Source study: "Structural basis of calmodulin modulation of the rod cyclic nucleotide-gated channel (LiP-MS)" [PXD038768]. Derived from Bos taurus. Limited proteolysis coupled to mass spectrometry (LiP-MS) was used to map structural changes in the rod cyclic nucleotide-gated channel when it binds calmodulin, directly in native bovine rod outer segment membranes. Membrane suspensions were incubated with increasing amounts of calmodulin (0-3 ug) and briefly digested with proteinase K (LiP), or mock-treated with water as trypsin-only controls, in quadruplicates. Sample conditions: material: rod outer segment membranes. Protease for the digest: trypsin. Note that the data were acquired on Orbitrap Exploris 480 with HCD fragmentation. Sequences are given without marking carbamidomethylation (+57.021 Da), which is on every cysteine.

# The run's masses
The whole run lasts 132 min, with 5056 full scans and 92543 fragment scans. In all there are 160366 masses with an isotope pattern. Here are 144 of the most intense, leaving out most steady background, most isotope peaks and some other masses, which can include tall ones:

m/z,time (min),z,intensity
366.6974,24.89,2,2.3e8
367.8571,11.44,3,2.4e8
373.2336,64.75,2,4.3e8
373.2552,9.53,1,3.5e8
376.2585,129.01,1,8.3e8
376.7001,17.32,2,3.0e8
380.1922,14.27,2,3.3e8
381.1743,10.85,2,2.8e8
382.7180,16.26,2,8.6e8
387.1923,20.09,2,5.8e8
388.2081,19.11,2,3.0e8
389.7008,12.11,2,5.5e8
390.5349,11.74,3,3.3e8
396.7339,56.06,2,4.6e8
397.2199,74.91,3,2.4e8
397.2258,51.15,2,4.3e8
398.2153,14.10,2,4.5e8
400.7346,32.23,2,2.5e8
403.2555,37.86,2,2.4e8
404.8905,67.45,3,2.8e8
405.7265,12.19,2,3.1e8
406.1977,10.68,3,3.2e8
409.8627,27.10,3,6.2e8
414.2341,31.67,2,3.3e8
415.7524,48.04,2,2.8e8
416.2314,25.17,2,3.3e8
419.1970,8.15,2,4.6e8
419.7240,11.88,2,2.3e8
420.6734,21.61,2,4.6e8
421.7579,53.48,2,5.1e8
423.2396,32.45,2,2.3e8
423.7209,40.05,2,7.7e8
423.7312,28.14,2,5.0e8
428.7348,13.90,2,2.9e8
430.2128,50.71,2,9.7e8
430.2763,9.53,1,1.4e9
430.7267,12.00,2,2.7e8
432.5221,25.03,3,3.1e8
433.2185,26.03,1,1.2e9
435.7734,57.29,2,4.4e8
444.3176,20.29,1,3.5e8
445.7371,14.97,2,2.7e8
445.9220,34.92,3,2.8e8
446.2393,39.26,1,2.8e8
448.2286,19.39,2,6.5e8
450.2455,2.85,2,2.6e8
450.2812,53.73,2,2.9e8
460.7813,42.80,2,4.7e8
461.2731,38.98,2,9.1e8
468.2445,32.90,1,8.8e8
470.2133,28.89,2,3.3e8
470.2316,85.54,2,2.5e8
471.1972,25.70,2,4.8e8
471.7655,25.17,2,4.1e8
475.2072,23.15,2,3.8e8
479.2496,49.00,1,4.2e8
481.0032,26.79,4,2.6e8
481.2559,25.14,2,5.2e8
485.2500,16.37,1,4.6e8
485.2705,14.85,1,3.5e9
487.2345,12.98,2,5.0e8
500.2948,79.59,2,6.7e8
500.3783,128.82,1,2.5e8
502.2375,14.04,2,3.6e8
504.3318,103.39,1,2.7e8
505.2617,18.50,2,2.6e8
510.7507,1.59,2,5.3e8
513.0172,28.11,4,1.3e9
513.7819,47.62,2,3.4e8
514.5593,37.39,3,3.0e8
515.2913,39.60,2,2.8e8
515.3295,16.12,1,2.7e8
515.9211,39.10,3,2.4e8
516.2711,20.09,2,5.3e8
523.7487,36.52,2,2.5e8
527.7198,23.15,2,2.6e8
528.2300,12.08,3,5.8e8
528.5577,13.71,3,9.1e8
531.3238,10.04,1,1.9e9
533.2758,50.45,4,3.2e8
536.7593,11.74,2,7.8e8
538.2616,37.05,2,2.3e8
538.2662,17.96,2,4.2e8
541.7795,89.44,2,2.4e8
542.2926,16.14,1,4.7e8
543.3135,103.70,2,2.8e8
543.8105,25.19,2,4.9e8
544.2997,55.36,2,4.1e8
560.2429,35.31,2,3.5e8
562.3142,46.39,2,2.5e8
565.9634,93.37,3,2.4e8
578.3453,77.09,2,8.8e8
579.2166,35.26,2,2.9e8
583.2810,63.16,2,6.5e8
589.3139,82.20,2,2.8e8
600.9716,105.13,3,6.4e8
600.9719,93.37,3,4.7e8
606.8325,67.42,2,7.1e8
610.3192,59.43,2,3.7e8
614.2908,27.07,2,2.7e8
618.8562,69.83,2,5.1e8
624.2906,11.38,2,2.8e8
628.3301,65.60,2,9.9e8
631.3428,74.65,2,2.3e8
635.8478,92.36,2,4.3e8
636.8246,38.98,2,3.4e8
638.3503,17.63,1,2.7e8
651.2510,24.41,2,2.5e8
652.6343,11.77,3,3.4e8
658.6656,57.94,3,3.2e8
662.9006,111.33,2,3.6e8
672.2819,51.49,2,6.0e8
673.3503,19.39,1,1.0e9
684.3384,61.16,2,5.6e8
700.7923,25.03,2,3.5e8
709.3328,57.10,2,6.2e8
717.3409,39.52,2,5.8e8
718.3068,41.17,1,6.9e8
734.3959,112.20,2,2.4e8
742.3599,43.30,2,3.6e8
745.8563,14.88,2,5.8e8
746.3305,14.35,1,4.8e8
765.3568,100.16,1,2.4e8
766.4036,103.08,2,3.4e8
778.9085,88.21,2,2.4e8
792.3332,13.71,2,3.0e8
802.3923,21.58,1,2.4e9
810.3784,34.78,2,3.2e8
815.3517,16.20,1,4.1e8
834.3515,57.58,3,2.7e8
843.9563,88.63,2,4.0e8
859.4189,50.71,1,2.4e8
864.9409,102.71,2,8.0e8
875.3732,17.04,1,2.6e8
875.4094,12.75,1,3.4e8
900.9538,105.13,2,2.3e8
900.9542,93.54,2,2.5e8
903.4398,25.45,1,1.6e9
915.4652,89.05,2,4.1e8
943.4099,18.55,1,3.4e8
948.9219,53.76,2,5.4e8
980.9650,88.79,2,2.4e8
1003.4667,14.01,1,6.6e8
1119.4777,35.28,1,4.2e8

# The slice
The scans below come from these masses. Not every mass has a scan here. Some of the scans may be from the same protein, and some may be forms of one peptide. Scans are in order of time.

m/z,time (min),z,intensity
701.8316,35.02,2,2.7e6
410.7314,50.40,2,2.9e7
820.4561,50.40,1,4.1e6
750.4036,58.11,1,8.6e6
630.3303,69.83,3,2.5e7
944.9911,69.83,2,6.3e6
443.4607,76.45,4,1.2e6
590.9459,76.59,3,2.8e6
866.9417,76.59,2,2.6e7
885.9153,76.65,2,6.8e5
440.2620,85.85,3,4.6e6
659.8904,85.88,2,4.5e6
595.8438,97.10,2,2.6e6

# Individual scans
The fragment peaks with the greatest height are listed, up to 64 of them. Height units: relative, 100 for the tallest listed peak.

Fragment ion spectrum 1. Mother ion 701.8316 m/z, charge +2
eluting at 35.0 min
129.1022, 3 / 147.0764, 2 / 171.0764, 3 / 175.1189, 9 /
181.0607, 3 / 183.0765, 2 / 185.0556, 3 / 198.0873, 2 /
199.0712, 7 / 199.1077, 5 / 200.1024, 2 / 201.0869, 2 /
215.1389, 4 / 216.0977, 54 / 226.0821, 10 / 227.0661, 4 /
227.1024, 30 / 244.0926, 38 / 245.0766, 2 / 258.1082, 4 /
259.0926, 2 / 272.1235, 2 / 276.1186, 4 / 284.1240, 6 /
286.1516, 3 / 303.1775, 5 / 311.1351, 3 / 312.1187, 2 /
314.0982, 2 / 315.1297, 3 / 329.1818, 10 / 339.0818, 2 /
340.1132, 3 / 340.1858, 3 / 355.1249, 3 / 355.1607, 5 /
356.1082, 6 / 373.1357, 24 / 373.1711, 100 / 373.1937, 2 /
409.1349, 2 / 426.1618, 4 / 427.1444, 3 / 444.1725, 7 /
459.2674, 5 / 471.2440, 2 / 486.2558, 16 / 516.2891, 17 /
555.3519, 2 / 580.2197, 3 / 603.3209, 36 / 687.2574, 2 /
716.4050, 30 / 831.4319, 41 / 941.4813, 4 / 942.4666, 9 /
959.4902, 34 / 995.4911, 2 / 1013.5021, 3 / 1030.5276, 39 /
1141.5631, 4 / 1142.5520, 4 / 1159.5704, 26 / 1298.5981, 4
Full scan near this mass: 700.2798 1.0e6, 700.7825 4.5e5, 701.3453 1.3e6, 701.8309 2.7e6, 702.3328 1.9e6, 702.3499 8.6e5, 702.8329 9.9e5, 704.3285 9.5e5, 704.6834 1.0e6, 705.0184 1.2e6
Interpreted peaks: [(175.1189, "y(1)+"), (303.1775, "y(2)+"), (459.2674, "y(4)+"), (516.2891, "y(5)+"), (603.3209, "y(6)+"), (716.4050, "y(7)+"), (831.4319, "y(8)+"), (959.4902, "y(9)+"), (1030.5276, "y(10)+"), (1159.5704, "y(11)+"), (244.0926, "b(2)+"), (373.1357, "b(3)+"), (444.1725, "b(4)+"), (687.2574, "b(6)+"), (286.1516, "y(2)-NH3+"), (941.4813, "y(9)-H2O+"), (942.4666, "y(9)-NH3+"), (471.2440, "y(9)-H2O++"), (1013.5021, "y(10)-NH3+"), (1141.5631, "y(11)-H2O+"), (1142.5520, "y(11)-NH3+"), (226.0821, "b(2)-H2O+"), (227.0661, "b(2)-NH3+"), (355.1249, "b(3)-H2O+"), (356.1082, "b(3)-NH3+"), (426.1618, "b(4)-H2O+"), (427.1444, "b(4)-NH3+"), (216.0977, "a(2)+"), (183.0765, "internal EA-H2O"), (200.1024, "internal AQ"), (201.0869, "internal EA"), (259.0926, "internal EE"), (315.1297, "internal AQD"), (373.1711, "internal DLSG")]
Matches: {"NEEAQDLSGGVQR": 0.99}
Protein: Retinal-specific phospholipid-transporting ATPase ABCA4 (ABCA4, F1MWM0)

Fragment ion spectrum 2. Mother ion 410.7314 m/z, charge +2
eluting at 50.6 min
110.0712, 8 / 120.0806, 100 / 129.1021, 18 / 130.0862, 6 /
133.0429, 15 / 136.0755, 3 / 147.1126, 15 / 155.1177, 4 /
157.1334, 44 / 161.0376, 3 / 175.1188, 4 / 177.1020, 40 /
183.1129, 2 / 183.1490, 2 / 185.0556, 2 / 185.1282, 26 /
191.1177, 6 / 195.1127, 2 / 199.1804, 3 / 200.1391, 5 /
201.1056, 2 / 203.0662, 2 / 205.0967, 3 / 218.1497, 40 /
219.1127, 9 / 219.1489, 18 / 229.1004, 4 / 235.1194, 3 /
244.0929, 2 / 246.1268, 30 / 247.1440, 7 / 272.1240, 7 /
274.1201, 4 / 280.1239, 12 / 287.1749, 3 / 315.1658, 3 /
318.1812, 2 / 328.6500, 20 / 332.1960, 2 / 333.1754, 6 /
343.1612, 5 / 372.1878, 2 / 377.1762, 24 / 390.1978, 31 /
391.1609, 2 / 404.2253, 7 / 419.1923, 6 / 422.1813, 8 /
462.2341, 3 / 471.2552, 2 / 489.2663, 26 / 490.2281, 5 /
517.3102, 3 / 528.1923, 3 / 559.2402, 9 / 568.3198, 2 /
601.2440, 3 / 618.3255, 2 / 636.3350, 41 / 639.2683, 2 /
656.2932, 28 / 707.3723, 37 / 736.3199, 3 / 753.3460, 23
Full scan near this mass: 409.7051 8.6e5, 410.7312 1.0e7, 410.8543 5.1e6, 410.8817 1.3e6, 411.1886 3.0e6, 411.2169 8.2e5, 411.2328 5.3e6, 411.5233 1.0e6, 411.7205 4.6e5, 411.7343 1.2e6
Interpreted peaks: [(147.1126, "y(1)+"), (218.1497, "y(2)+"), (333.1754, "y(3)+"), (390.1978, "y(4)+"), (489.2663, "y(5)+"), (636.3350, "y(6)+"), (707.3723, "y(7)+"), (185.1282, "b(2)+"), (332.1960, "b(3)+"), (129.1021, "y(1)-H2O+"), (130.0862, "y(1)-NH3+"), (200.1391, "y(2)-H2O+"), (315.1658, "y(3)-H2O+"), (372.1878, "y(4)-H2O+"), (471.2552, "y(5)-H2O+"), (618.3255, "y(6)-H2O+"), (157.1334, "a(2)+"), (191.1177, "internal AF-CO"), (219.1127, "internal AF"), (219.1489, "internal FV-CO"), (244.0929, "internal GDA"), (247.1440, "internal FV"), (272.1240, "internal VGD"), (318.1812, "internal AFV"), (343.1612, "internal VGDA"), (419.1923, "internal FVGD"), (120.0806, "F immonium")]
Matches: {"IAFVGDAK": 0.99}
Protein: Retinal-specific phospholipid-transporting ATPase ABCA4 (ABCA4, F1MWM0)

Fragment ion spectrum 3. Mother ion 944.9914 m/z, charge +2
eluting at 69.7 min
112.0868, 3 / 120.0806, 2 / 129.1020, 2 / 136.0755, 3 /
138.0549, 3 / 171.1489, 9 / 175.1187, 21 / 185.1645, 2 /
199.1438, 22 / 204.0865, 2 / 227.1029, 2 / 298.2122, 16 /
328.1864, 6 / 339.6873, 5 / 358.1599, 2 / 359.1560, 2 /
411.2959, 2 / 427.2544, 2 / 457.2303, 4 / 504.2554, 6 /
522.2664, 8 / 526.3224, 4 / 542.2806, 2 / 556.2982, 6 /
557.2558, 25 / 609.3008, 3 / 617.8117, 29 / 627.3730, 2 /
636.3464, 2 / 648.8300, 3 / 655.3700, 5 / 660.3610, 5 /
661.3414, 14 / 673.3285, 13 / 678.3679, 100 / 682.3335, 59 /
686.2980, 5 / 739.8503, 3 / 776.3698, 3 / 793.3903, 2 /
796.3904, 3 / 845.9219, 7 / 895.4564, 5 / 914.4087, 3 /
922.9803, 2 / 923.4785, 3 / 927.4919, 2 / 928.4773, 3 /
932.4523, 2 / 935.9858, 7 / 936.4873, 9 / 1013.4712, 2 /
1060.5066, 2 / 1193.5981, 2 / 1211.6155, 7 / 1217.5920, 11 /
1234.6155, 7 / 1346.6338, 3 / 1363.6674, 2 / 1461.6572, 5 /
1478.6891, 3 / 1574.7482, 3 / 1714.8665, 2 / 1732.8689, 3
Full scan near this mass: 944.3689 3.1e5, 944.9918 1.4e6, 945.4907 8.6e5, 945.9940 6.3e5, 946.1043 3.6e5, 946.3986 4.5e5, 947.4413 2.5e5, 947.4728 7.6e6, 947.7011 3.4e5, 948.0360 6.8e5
Interpreted peaks: [(175.1187, "y(1)+"), (678.3679, "y(5)+"), (793.3903, "y(6)+"), (1234.6155, "y(11)+"), (617.8117, "y(11)++"), (1363.6674, "y(12)+"), (682.3335, "y(12)++"), (1478.6891, "y(13)+"), (739.8503, "y(13)++"), (796.3904, "y(14)++"), (845.9219, "y(15)++"), (895.4564, "y(16)++"), (199.1438, "b(2)+"), (298.2122, "b(3)+"), (411.2959, "b(4)+"), (526.3224, "b(5)+"), (655.3700, "b(6)+"), (1211.6155, "b(12)+"), (1714.8665, "b(16)+"), (660.3610, "y(5)-H2O+"), (661.3414, "y(5)-NH3+"), (776.3698, "y(6)-NH3+"), (932.4523, "y(8)-NH3+"), (1217.5920, "y(11)-NH3+"), (609.3008, "y(11)-NH3++"), (1346.6338, "y(12)-NH3+"), (673.3285, "y(12)-H2O++"), (1461.6572, "y(13)-NH3+"), (1574.7482, "y(14)-NH3+"), (1193.5981, "b(12)-H2O+"), (171.1489, "a(2)+"), (627.3730, "a(6)+"), (935.9858, "p-H2O++"), (227.1029, "internal EP"), (328.1864, "internal VLD"), (358.1599, "internal LDE"), (359.1560, "internal SGVD"), (427.2544, "internal VVLD"), (457.2303, "internal VLDE"), (504.2554, "internal PYSR"), (557.2558, "internal PTSGVD"), (112.0868, "R-NH3 immonium"), (136.0755, "Y immonium"), (936.4873, "p-H2O++ isotope")]
Matches: {"VVVLDEPTSGVDPYSRR": 0.99}
Protein: Retinal-specific phospholipid-transporting ATPase ABCA4 (ABCA4, F1MWM0)

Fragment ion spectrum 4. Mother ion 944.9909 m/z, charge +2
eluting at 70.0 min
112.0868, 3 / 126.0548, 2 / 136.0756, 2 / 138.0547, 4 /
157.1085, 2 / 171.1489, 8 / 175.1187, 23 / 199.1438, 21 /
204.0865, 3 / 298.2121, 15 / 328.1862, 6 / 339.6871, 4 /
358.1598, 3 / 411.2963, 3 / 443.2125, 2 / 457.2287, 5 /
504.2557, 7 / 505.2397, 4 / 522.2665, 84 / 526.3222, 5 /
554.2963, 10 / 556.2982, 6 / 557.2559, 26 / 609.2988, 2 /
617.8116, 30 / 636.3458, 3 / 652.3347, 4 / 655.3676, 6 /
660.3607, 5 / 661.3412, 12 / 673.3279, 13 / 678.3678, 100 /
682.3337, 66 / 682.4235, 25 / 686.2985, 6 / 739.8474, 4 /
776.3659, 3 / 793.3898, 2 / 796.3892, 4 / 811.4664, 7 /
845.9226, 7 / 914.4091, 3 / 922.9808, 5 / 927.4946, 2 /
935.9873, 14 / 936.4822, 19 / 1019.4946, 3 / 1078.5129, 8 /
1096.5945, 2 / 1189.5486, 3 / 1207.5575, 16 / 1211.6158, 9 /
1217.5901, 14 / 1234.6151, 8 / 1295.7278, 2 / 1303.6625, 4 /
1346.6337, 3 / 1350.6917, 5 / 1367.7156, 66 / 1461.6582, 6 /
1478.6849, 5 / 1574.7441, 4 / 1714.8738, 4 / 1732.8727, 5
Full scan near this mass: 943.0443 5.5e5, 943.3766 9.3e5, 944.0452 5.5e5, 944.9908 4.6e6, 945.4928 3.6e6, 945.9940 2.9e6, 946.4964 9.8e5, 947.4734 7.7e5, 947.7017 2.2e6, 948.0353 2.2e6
Same precursor as scan 3 and at about the same time. The peaks in common include scan 3's y(6)+, y(11)+, y(11)++, y(12)++, y(13)+, y(13)++, y(14)++ and y(15)++.
Interpreted peaks: [(175.1187, "y(1)+"), (678.3678, "y(5)+"), (793.3898, "y(6)+"), (1234.6151, "y(11)+"), (617.8116, "y(11)++"), (682.3337, "y(12)++"), (1478.6849, "y(13)+"), (739.8474, "y(13)++"), (796.3892, "y(14)++"), (845.9226, "y(15)++"), (199.1438, "b(2)+"), (298.2121, "b(3)+"), (411.2963, "b(4)+"), (526.3222, "b(5)+"), (655.3676, "b(6)+"), (1096.5945, "b(11)+"), (1211.6158, "b(12)+"), (1714.8738, "b(16)+"), (157.1085, "y(1)-H2O+"), (660.3607, "y(5)-H2O+"), (661.3412, "y(5)-NH3+"), (776.3659, "y(6)-NH3+"), (1019.4946, "y(9)-NH3+"), (1217.5901, "y(11)-NH3+"), (609.2988, "y(11)-NH3++"), (1346.6337, "y(12)-NH3+"), (673.3279, "y(12)-H2O++"), (1461.6582, "y(13)-NH3+"), (1574.7441, "y(14)-NH3+"), (171.1489, "a(2)+"), (935.9873, "p-H2O++"), (936.4822, "p-NH3++"), (328.1862, "internal VLD"), (358.1598, "internal LDE"), (457.2287, "internal VLDE"), (504.2557, "internal PYSR"), (557.2559, "internal PTSGVD"), (112.0868, "R-NH3 immonium"), (136.0756, "Y immonium")]
Matches: {"VVVLDEPTSGVDPYSRR": 0.99}
Protein: Retinal-specific phospholipid-transporting ATPase ABCA4 (ABCA4, F1MWM0)

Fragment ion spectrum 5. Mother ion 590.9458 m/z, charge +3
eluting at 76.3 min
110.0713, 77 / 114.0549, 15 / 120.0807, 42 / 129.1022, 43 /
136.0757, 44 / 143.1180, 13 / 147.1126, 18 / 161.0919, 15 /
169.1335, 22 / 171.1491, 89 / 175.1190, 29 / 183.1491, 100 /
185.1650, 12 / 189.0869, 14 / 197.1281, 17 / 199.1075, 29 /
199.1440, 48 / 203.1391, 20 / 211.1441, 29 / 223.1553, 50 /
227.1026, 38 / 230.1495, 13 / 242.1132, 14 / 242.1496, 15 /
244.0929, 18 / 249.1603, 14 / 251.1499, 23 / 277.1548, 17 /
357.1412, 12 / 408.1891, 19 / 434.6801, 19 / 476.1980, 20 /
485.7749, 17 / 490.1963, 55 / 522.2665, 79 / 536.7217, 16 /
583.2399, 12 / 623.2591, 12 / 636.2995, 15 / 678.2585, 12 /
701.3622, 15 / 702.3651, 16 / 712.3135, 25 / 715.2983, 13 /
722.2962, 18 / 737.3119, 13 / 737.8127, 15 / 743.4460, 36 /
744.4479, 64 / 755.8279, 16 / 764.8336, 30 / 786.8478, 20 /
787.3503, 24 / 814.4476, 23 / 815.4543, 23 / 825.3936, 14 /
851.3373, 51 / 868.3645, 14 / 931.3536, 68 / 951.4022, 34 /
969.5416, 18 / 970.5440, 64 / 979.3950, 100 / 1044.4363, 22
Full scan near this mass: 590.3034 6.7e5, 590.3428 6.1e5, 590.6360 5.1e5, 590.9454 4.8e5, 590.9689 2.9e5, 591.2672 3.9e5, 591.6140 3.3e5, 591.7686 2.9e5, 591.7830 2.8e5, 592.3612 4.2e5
Interpreted peaks: [(175.1190, "y(1)+"), (522.2665, "y(4)+"), (623.2591, "y(11)++"), (737.3119, "y(13)++"), (786.8478, "y(14)++"), (199.1440, "b(2)+"), (408.1891, "y(3)-NH3+"), (171.1491, "a(2)+"), (136.0757, "Y immonium"), (737.8127, "y(13)++ isotope"), (787.3503, "y(14)++ isotope")]
Matches: {"VVVLDEPTSGVDPYSR with a calcium ion in place of two protons (+37.947 Da) (unlocalised)": 0.40}
Protein: Retinal-specific phospholipid-transporting ATPase ABCA4 (ABCA4, F1MWM0), if the peptide is right

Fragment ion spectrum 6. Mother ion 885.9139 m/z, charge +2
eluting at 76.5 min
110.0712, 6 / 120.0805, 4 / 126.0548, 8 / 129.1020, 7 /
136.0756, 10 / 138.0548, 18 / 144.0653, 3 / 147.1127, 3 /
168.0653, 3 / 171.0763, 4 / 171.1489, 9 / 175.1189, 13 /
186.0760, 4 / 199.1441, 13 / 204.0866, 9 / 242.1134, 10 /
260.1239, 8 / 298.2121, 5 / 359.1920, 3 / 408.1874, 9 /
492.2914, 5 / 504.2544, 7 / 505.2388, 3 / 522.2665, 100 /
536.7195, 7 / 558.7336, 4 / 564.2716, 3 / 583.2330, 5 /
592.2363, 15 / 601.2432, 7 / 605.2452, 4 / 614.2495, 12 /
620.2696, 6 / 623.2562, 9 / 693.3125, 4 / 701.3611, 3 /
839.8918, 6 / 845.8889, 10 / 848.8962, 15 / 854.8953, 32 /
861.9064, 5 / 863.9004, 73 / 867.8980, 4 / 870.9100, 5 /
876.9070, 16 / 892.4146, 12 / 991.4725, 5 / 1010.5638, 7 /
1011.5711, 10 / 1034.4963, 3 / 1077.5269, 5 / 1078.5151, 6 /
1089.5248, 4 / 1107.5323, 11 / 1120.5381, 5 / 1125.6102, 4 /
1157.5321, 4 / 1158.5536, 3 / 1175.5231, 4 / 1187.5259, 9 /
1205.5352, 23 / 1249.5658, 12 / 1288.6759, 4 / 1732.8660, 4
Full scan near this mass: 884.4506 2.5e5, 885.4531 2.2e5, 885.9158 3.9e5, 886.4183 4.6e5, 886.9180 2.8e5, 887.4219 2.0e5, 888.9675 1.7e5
Interpreted peaks: [(175.1189, "y(1)+"), (522.2665, "y(4)+"), (1078.5151, "y(10)+"), (199.1441, "b(2)+"), (298.2121, "b(3)+"), (564.2716, "b(5)+"), (693.3125, "b(6)+"), (1249.5658, "b(12)+"), (408.1874, "y(3)-NH3+"), (504.2544, "y(4)-H2O+"), (505.2388, "y(4)-NH3+"), (620.2696, "y(5)-NH3+"), (171.1489, "a(2)+"), (876.9070, "p-H2O++"), (136.0756, "Y immonium")]
Matches: {"VVVLDEPTSGVDPYSR + a calcium ion in place of two protons (+37.947 Da) (site open)": 0.40}
Protein: Retinal-specific phospholipid-transporting ATPase ABCA4 (ABCA4, F1MWM0), if the peptide is right

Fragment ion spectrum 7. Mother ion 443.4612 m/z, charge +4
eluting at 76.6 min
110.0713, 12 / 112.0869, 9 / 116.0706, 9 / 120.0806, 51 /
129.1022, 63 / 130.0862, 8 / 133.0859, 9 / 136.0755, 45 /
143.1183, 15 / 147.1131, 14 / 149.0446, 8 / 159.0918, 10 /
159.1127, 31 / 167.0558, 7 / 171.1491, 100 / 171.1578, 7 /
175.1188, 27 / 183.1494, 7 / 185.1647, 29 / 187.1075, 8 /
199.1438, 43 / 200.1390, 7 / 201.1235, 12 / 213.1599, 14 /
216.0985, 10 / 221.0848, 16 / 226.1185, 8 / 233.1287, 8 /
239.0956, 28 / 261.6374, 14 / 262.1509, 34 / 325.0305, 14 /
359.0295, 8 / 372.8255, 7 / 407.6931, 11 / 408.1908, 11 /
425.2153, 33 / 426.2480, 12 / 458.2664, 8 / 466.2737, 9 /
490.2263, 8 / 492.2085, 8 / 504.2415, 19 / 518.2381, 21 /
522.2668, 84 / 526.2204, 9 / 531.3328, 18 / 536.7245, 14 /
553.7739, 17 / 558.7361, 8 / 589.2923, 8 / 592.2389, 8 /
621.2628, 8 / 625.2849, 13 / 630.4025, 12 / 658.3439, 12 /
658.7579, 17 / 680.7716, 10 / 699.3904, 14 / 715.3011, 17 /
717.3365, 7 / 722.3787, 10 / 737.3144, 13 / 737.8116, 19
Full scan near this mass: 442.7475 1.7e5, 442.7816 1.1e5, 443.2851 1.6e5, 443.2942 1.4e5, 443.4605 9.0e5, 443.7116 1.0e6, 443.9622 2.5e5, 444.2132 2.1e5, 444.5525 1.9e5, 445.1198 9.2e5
Against scan 4, this peptide measures about 118.15 Da lighter. The peaks in common include scan 4's b(2)+ and y(1)+. Moved by the same mass, divided by the ion's charge: that scan's y(11)++ to 558.7361 (y(10)++ here), y(13)++ to 680.7716 (y(12)++ here), y(14)++ to 737.3144 (y(13)++ here).
Interpreted peaks: [(175.1188, "y(1)+"), (262.1509, "y(2)+"), (425.2153, "y(3)+"), (522.2668, "y(4)+"), (261.6374, "y(4)++"), (558.7361, "y(10)++"), (680.7716, "y(12)++"), (737.3144, "y(13)++"), (199.1438, "b(2)+"), (408.1908, "y(3)-NH3+"), (171.1491, "a(2)+"), (112.0869, "R-NH3 immonium"), (136.0755, "Y immonium"), (737.8116, "y(13)++ isotope")]
Matches: {"VVVLDEPTSGVDPYSR and a calcium ion in place of two protons (+37.947 Da), position not fixed by the fragments": 0.90}
Protein: Retinal-specific phospholipid-transporting ATPase ABCA4 (ABCA4, F1MWM0)

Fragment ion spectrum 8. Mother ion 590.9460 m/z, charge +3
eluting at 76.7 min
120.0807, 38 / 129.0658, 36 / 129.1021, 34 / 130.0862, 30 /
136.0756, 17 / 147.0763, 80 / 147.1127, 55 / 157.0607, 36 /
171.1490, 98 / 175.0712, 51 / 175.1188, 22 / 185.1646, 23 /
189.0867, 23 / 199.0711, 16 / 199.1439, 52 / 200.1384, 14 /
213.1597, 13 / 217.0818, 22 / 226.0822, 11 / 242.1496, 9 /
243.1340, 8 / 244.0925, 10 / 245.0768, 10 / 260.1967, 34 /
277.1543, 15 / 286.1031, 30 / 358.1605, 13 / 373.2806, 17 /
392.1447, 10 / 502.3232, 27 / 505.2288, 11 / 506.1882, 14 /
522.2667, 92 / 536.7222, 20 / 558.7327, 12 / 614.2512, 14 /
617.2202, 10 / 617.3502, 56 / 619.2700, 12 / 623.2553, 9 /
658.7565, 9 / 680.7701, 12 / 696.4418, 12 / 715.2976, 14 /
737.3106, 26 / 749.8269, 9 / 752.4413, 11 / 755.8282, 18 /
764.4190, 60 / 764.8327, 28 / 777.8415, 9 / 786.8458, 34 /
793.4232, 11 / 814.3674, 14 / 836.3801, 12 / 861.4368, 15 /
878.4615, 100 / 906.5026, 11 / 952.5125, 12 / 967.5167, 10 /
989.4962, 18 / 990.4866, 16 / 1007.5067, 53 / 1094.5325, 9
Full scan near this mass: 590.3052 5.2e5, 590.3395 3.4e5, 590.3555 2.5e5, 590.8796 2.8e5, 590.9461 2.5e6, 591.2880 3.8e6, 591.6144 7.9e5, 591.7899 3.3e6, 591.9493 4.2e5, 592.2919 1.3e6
The same neutral mass as scan 7, at another charge and at about the same time. Shared peaks include scan 7's b(2)+, y(1)+, y(4)+, y(10)++, y(12)++ and y(13)++.
Interpreted peaks: [(175.1188, "y(1)+"), (522.2667, "y(4)+"), (558.7327, "y(10)++"), (623.2553, "y(11)++"), (680.7701, "y(12)++"), (737.3106, "y(13)++"), (786.8458, "y(14)++"), (836.3801, "y(15)++"), (199.1439, "b(2)+"), (614.2512, "y(11)-H2O++"), (777.8415, "y(14)-H2O++"), (171.1490, "a(2)+"), (358.1605, "internal LDE"), (136.0756, "Y immonium")]
Matches: {"VVVLDEPTSGVDPYSR + a calcium ion in place of two protons (+37.947 Da) (site open)": 0.90}
Protein: Retinal-specific phospholipid-transporting ATPase ABCA4 (ABCA4, F1MWM0)

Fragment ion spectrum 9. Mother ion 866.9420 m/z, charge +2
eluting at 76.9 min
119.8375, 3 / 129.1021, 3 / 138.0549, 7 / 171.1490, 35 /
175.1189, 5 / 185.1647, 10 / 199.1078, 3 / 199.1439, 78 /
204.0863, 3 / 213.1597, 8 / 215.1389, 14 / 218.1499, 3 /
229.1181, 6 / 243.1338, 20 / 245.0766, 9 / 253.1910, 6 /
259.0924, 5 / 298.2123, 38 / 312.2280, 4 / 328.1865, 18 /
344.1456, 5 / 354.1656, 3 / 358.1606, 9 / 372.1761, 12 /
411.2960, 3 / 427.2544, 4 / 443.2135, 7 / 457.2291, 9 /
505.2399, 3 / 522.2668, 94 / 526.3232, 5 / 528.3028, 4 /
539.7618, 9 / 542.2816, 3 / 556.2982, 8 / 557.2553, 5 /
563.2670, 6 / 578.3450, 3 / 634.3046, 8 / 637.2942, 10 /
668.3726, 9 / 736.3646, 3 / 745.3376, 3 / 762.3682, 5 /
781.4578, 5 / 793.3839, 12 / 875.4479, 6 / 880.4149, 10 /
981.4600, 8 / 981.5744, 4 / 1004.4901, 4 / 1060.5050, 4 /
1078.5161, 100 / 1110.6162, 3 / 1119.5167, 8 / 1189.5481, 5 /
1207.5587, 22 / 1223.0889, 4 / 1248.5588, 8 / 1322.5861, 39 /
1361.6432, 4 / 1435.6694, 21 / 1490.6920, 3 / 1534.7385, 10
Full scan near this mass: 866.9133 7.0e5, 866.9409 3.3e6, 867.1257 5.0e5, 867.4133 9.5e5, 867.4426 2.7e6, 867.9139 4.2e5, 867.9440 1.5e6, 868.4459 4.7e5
Against scan 7, this peptide measures about 37.95 Da lighter. Shared peaks include scan 7's b(2)+, y(1)+ and y(4)+. Moved by the same mass, divided by the ion's charge: that scan's y(10)++ to 539.7618.
Interpreted peaks: [(175.1189, "y(1)+"), (522.2668, "y(4)+"), (637.2942, "y(5)+"), (736.3646, "y(6)+"), (793.3839, "y(7)+"), (880.4149, "y(8)+"), (981.4600, "y(9)+"), (1078.5161, "y(10)+"), (539.7618, "y(10)++"), (1207.5587, "y(11)+"), (1322.5861, "y(12)+"), (1435.6694, "y(13)+"), (1534.7385, "y(14)+"), (199.1439, "b(2)+"), (298.2123, "b(3)+"), (411.2960, "b(4)+"), (526.3232, "b(5)+"), (505.2399, "y(4)-NH3+"), (1060.5050, "y(10)-H2O+"), (1189.5481, "y(11)-H2O+"), (171.1490, "a(2)+"), (185.1647, "internal VL-CO"), (199.1078, "internal PT"), (213.1597, "internal VL"), (229.1181, "internal LD"), (245.0766, "internal DE"), (312.2280, "internal VVL"), (328.1865, "internal VLD"), (358.1606, "internal LDE"), (427.2544, "internal VVLD"), (457.2291, "internal VLDE"), (557.2553, "internal PTSGVD")]
Matches: {"VVVLDEPTSGVDPYSR": 0.99}
Protein: Retinal-specific phospholipid-transporting ATPase ABCA4 (ABCA4, F1MWM0)

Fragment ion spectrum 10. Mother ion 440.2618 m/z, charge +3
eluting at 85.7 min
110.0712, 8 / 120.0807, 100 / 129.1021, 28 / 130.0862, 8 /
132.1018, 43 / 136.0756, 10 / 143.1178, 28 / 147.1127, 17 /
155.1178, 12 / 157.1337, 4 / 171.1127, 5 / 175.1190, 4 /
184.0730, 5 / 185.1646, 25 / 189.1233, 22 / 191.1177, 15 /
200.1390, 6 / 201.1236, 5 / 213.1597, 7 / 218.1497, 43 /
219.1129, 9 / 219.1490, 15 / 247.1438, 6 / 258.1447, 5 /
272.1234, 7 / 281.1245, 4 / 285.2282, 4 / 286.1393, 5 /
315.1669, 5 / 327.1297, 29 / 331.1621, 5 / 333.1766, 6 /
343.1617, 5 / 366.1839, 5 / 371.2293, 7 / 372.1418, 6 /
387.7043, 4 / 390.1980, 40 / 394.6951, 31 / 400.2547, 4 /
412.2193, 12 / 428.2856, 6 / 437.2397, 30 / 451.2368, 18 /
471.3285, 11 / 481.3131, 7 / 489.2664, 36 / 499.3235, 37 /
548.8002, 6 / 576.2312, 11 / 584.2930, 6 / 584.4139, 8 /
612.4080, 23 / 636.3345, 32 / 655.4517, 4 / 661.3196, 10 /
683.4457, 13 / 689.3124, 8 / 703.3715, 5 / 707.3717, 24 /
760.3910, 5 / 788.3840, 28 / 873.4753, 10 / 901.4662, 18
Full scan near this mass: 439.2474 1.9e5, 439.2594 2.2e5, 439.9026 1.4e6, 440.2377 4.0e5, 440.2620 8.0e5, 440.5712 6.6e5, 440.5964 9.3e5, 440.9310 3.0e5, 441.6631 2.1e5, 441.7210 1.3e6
Relative to scan 2, the neutral mass is about 498.32 Da heavier. Shared peaks include that scan's y(1)+, y(2)+, y(3)+, y(4)+, y(5)+, y(6)+ and y(7)+. Shifted by that mass: that scan's b(2)+ to 683.4457 (b(7)+ here).
Interpreted peaks: [(147.1127, "y(1)+"), (218.1497, "y(2)+"), (333.1766, "y(3)+"), (390.1980, "y(4)+"), (489.2664, "y(5)+"), (636.3345, "y(6)+"), (707.3717, "y(7)+"), (428.2856, "b(4)+"), (499.3235, "b(5)+"), (612.4080, "b(6)+"), (683.4457, "b(7)+"), (129.1021, "y(1)-H2O+"), (130.0862, "y(1)-NH3+"), (200.1390, "y(2)-H2O+"), (201.1236, "y(2)-NH3+"), (315.1669, "y(3)-H2O+"), (873.4753, "y(9)-H2O+"), (481.3131, "b(5)-H2O+"), (471.3285, "a(5)+"), (584.4139, "a(6)+"), (655.4517, "a(7)+"), (143.1178, "internal VA-CO"), (171.1127, "internal VA"), (191.1177, "internal AF-CO"), (219.1129, "internal AF"), (219.1490, "internal FV-CO"), (247.1438, "internal FV"), (258.1447, "internal SVA"), (272.1234, "internal VGD"), (343.1617, "internal VGDA"), (371.2293, "internal LSVA"), (120.0807, "F immonium")]
Matches: {"KLSVAIAFVGDAK": 0.99}
Protein: Retinal-specific phospholipid-transporting ATPase ABCA4 (ABCA4, F1MWM0)

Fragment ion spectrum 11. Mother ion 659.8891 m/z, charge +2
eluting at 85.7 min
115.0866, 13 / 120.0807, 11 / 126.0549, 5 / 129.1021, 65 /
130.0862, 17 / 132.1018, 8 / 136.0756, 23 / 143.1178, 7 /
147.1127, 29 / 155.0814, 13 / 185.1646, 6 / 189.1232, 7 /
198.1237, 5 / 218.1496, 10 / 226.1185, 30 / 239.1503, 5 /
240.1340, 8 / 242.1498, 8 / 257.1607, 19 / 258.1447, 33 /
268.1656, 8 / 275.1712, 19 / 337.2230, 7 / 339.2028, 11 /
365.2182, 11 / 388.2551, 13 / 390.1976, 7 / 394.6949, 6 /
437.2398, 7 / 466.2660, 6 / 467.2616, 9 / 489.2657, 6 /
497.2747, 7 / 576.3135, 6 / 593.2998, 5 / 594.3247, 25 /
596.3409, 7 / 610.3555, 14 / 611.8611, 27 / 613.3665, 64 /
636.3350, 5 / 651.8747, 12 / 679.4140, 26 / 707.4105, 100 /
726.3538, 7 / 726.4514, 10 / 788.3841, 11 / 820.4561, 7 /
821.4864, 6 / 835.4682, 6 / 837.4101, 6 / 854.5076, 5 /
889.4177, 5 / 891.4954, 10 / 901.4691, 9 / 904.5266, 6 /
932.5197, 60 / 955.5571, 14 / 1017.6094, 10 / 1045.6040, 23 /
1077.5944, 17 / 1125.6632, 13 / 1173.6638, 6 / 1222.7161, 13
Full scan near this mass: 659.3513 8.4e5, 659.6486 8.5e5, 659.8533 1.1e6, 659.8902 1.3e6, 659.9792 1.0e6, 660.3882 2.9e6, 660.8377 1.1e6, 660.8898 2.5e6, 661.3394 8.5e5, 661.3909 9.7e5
Same neutral mass as scan 10, in a different charge state and at about the same time. The peaks in common include scan 10's y(1)+, y(2)+, y(4)+, y(5)+ and y(6)+.
Interpreted peaks: [(147.1127, "y(1)+"), (218.1496, "y(2)+"), (390.1976, "y(4)+"), (489.2657, "y(5)+"), (636.3350, "y(6)+"), (820.4561, "y(8)+"), (891.4954, "y(9)+"), (1077.5944, "y(11)+"), (129.1021, "y(1)-H2O+"), (130.0862, "y(1)-NH3+"), (120.0807, "F immonium")]
Matches: {"KLSVAIAFVGDAK": 0.70, "KLSVAIAFVDGAK": 0.20}
Protein: Retinal-specific phospholipid-transporting ATPase ABCA4 (ABCA4, F1MWM0), if the peptide is right

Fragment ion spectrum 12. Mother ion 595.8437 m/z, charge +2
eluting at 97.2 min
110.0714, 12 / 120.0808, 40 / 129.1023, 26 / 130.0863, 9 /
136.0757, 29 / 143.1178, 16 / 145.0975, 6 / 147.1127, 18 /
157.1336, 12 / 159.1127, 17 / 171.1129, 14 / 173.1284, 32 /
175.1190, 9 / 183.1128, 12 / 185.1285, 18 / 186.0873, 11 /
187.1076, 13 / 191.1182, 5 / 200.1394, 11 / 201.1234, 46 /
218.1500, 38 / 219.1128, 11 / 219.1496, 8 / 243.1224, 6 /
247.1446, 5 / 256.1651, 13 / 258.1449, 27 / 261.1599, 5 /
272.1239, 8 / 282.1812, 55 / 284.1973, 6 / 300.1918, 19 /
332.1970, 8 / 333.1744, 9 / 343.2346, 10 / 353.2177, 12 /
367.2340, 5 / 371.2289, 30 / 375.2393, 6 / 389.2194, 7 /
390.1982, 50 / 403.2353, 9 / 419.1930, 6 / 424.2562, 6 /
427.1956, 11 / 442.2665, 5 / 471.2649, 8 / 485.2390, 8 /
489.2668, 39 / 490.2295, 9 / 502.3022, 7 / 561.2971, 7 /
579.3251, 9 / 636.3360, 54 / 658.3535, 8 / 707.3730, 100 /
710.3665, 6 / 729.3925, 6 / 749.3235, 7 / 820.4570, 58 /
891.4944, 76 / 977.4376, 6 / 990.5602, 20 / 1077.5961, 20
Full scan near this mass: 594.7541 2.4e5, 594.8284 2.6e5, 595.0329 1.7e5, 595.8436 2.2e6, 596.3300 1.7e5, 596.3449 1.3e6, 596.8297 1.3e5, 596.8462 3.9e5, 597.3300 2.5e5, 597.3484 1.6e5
Compared with scan 10, the neutral mass is about 128.09 Da lighter. Shared peaks include that scan's y(1)+, y(2)+, y(3)+, y(4)+, y(5)+, y(6)+ and y(7)+. Shifted by that mass: that scan's b(4)+ to 300.1918 (b(3)+ here), b(5)+ to 371.2289 (b(4)+ here).
Interpreted peaks: [(147.1127, "y(1)+"), (218.1500, "y(2)+"), (333.1744, "y(3)+"), (390.1982, "y(4)+"), (489.2668, "y(5)+"), (636.3360, "y(6)+"), (707.3730, "y(7)+"), (820.4570, "y(8)+"), (891.4944, "y(9)+"), (990.5602, "y(10)+"), (1077.5961, "y(11)+"), (201.1234, "b(2)+"), (300.1918, "b(3)+"), (371.2289, "b(4)+"), (129.1023, "y(1)-H2O+"), (130.0863, "y(1)-NH3+"), (200.1394, "y(2)-H2O+"), (183.1128, "b(2)-H2O+"), (282.1812, "b(3)-H2O+"), (353.2177, "b(4)-H2O+"), (173.1284, "a(2)+"), (343.2346, "a(4)+"), (143.1178, "internal VA-CO"), (157.1336, "internal AI-CO"), (159.1127, "internal SV-CO"), (171.1129, "internal VA"), (185.1285, "internal AI"), (187.1076, "internal SV"), (191.1182, "internal AF-CO"), (219.1128, "internal AF"), (219.1496, "internal FV-CO"), (247.1446, "internal FV"), (256.1651, "internal AIA"), (258.1449, "internal SVA"), (272.1239, "internal VGD"), (284.1973, "internal VAI"), (332.1970, "internal IAF"), (403.2353, "internal AIAF"), (419.1930, "internal FVGD"), (120.0808, "F immonium")]
Matches: {"LSVAIAFVGDAK": 0.99}
Protein: Retinal-specific phospholipid-transporting ATPase ABCA4 (ABCA4, F1MWM0)

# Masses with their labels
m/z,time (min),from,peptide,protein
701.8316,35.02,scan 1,NEEAQDLSGGVQR,ABCA4
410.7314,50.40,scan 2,IAFVGDAK,ABCA4
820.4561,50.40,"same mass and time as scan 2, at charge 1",IAFVGDAK,ABCA4
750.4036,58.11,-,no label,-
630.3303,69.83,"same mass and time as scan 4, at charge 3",VVVLDEPTSGVDPYSRR,ABCA4
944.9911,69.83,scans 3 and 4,VVVLDEPTSGVDPYSRR,ABCA4
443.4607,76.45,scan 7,"VVVLDEPTSGVDPYSR and a calcium ion in place of two protons (+37.947 Da), position not fixed by the fragments",ABCA4
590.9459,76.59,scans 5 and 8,VVVLDEPTSGVDPYSR with a calcium ion in place of two protons (+37.947 Da); the site is not settled,ABCA4
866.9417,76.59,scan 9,VVVLDEPTSGVDPYSR,ABCA4
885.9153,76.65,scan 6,"VVVLDEPTSGVDPYSR plus a calcium ion in place of two protons (+37.947 Da), site not determined (only a guess)","ABCA4, if the peptide is right"
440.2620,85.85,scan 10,KLSVAIAFVGDAK,ABCA4
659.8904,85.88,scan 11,KLSVAIAFVGDAK (uncertain),"ABCA4, if the peptide is right"
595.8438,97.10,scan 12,LSVAIAFVGDAK,ABCA4

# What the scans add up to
- Scans 1, 2, 3, 4, 7, 8, 9, 10 and 12: 6 peptides of Retinal-specific phospholipid-transporting ATPase ABCA4 (ABCA4, F1MWM0). These scans cover residues 1056-1098 of its 2281 residues. Scans 5, 6 and 11 may belong here too.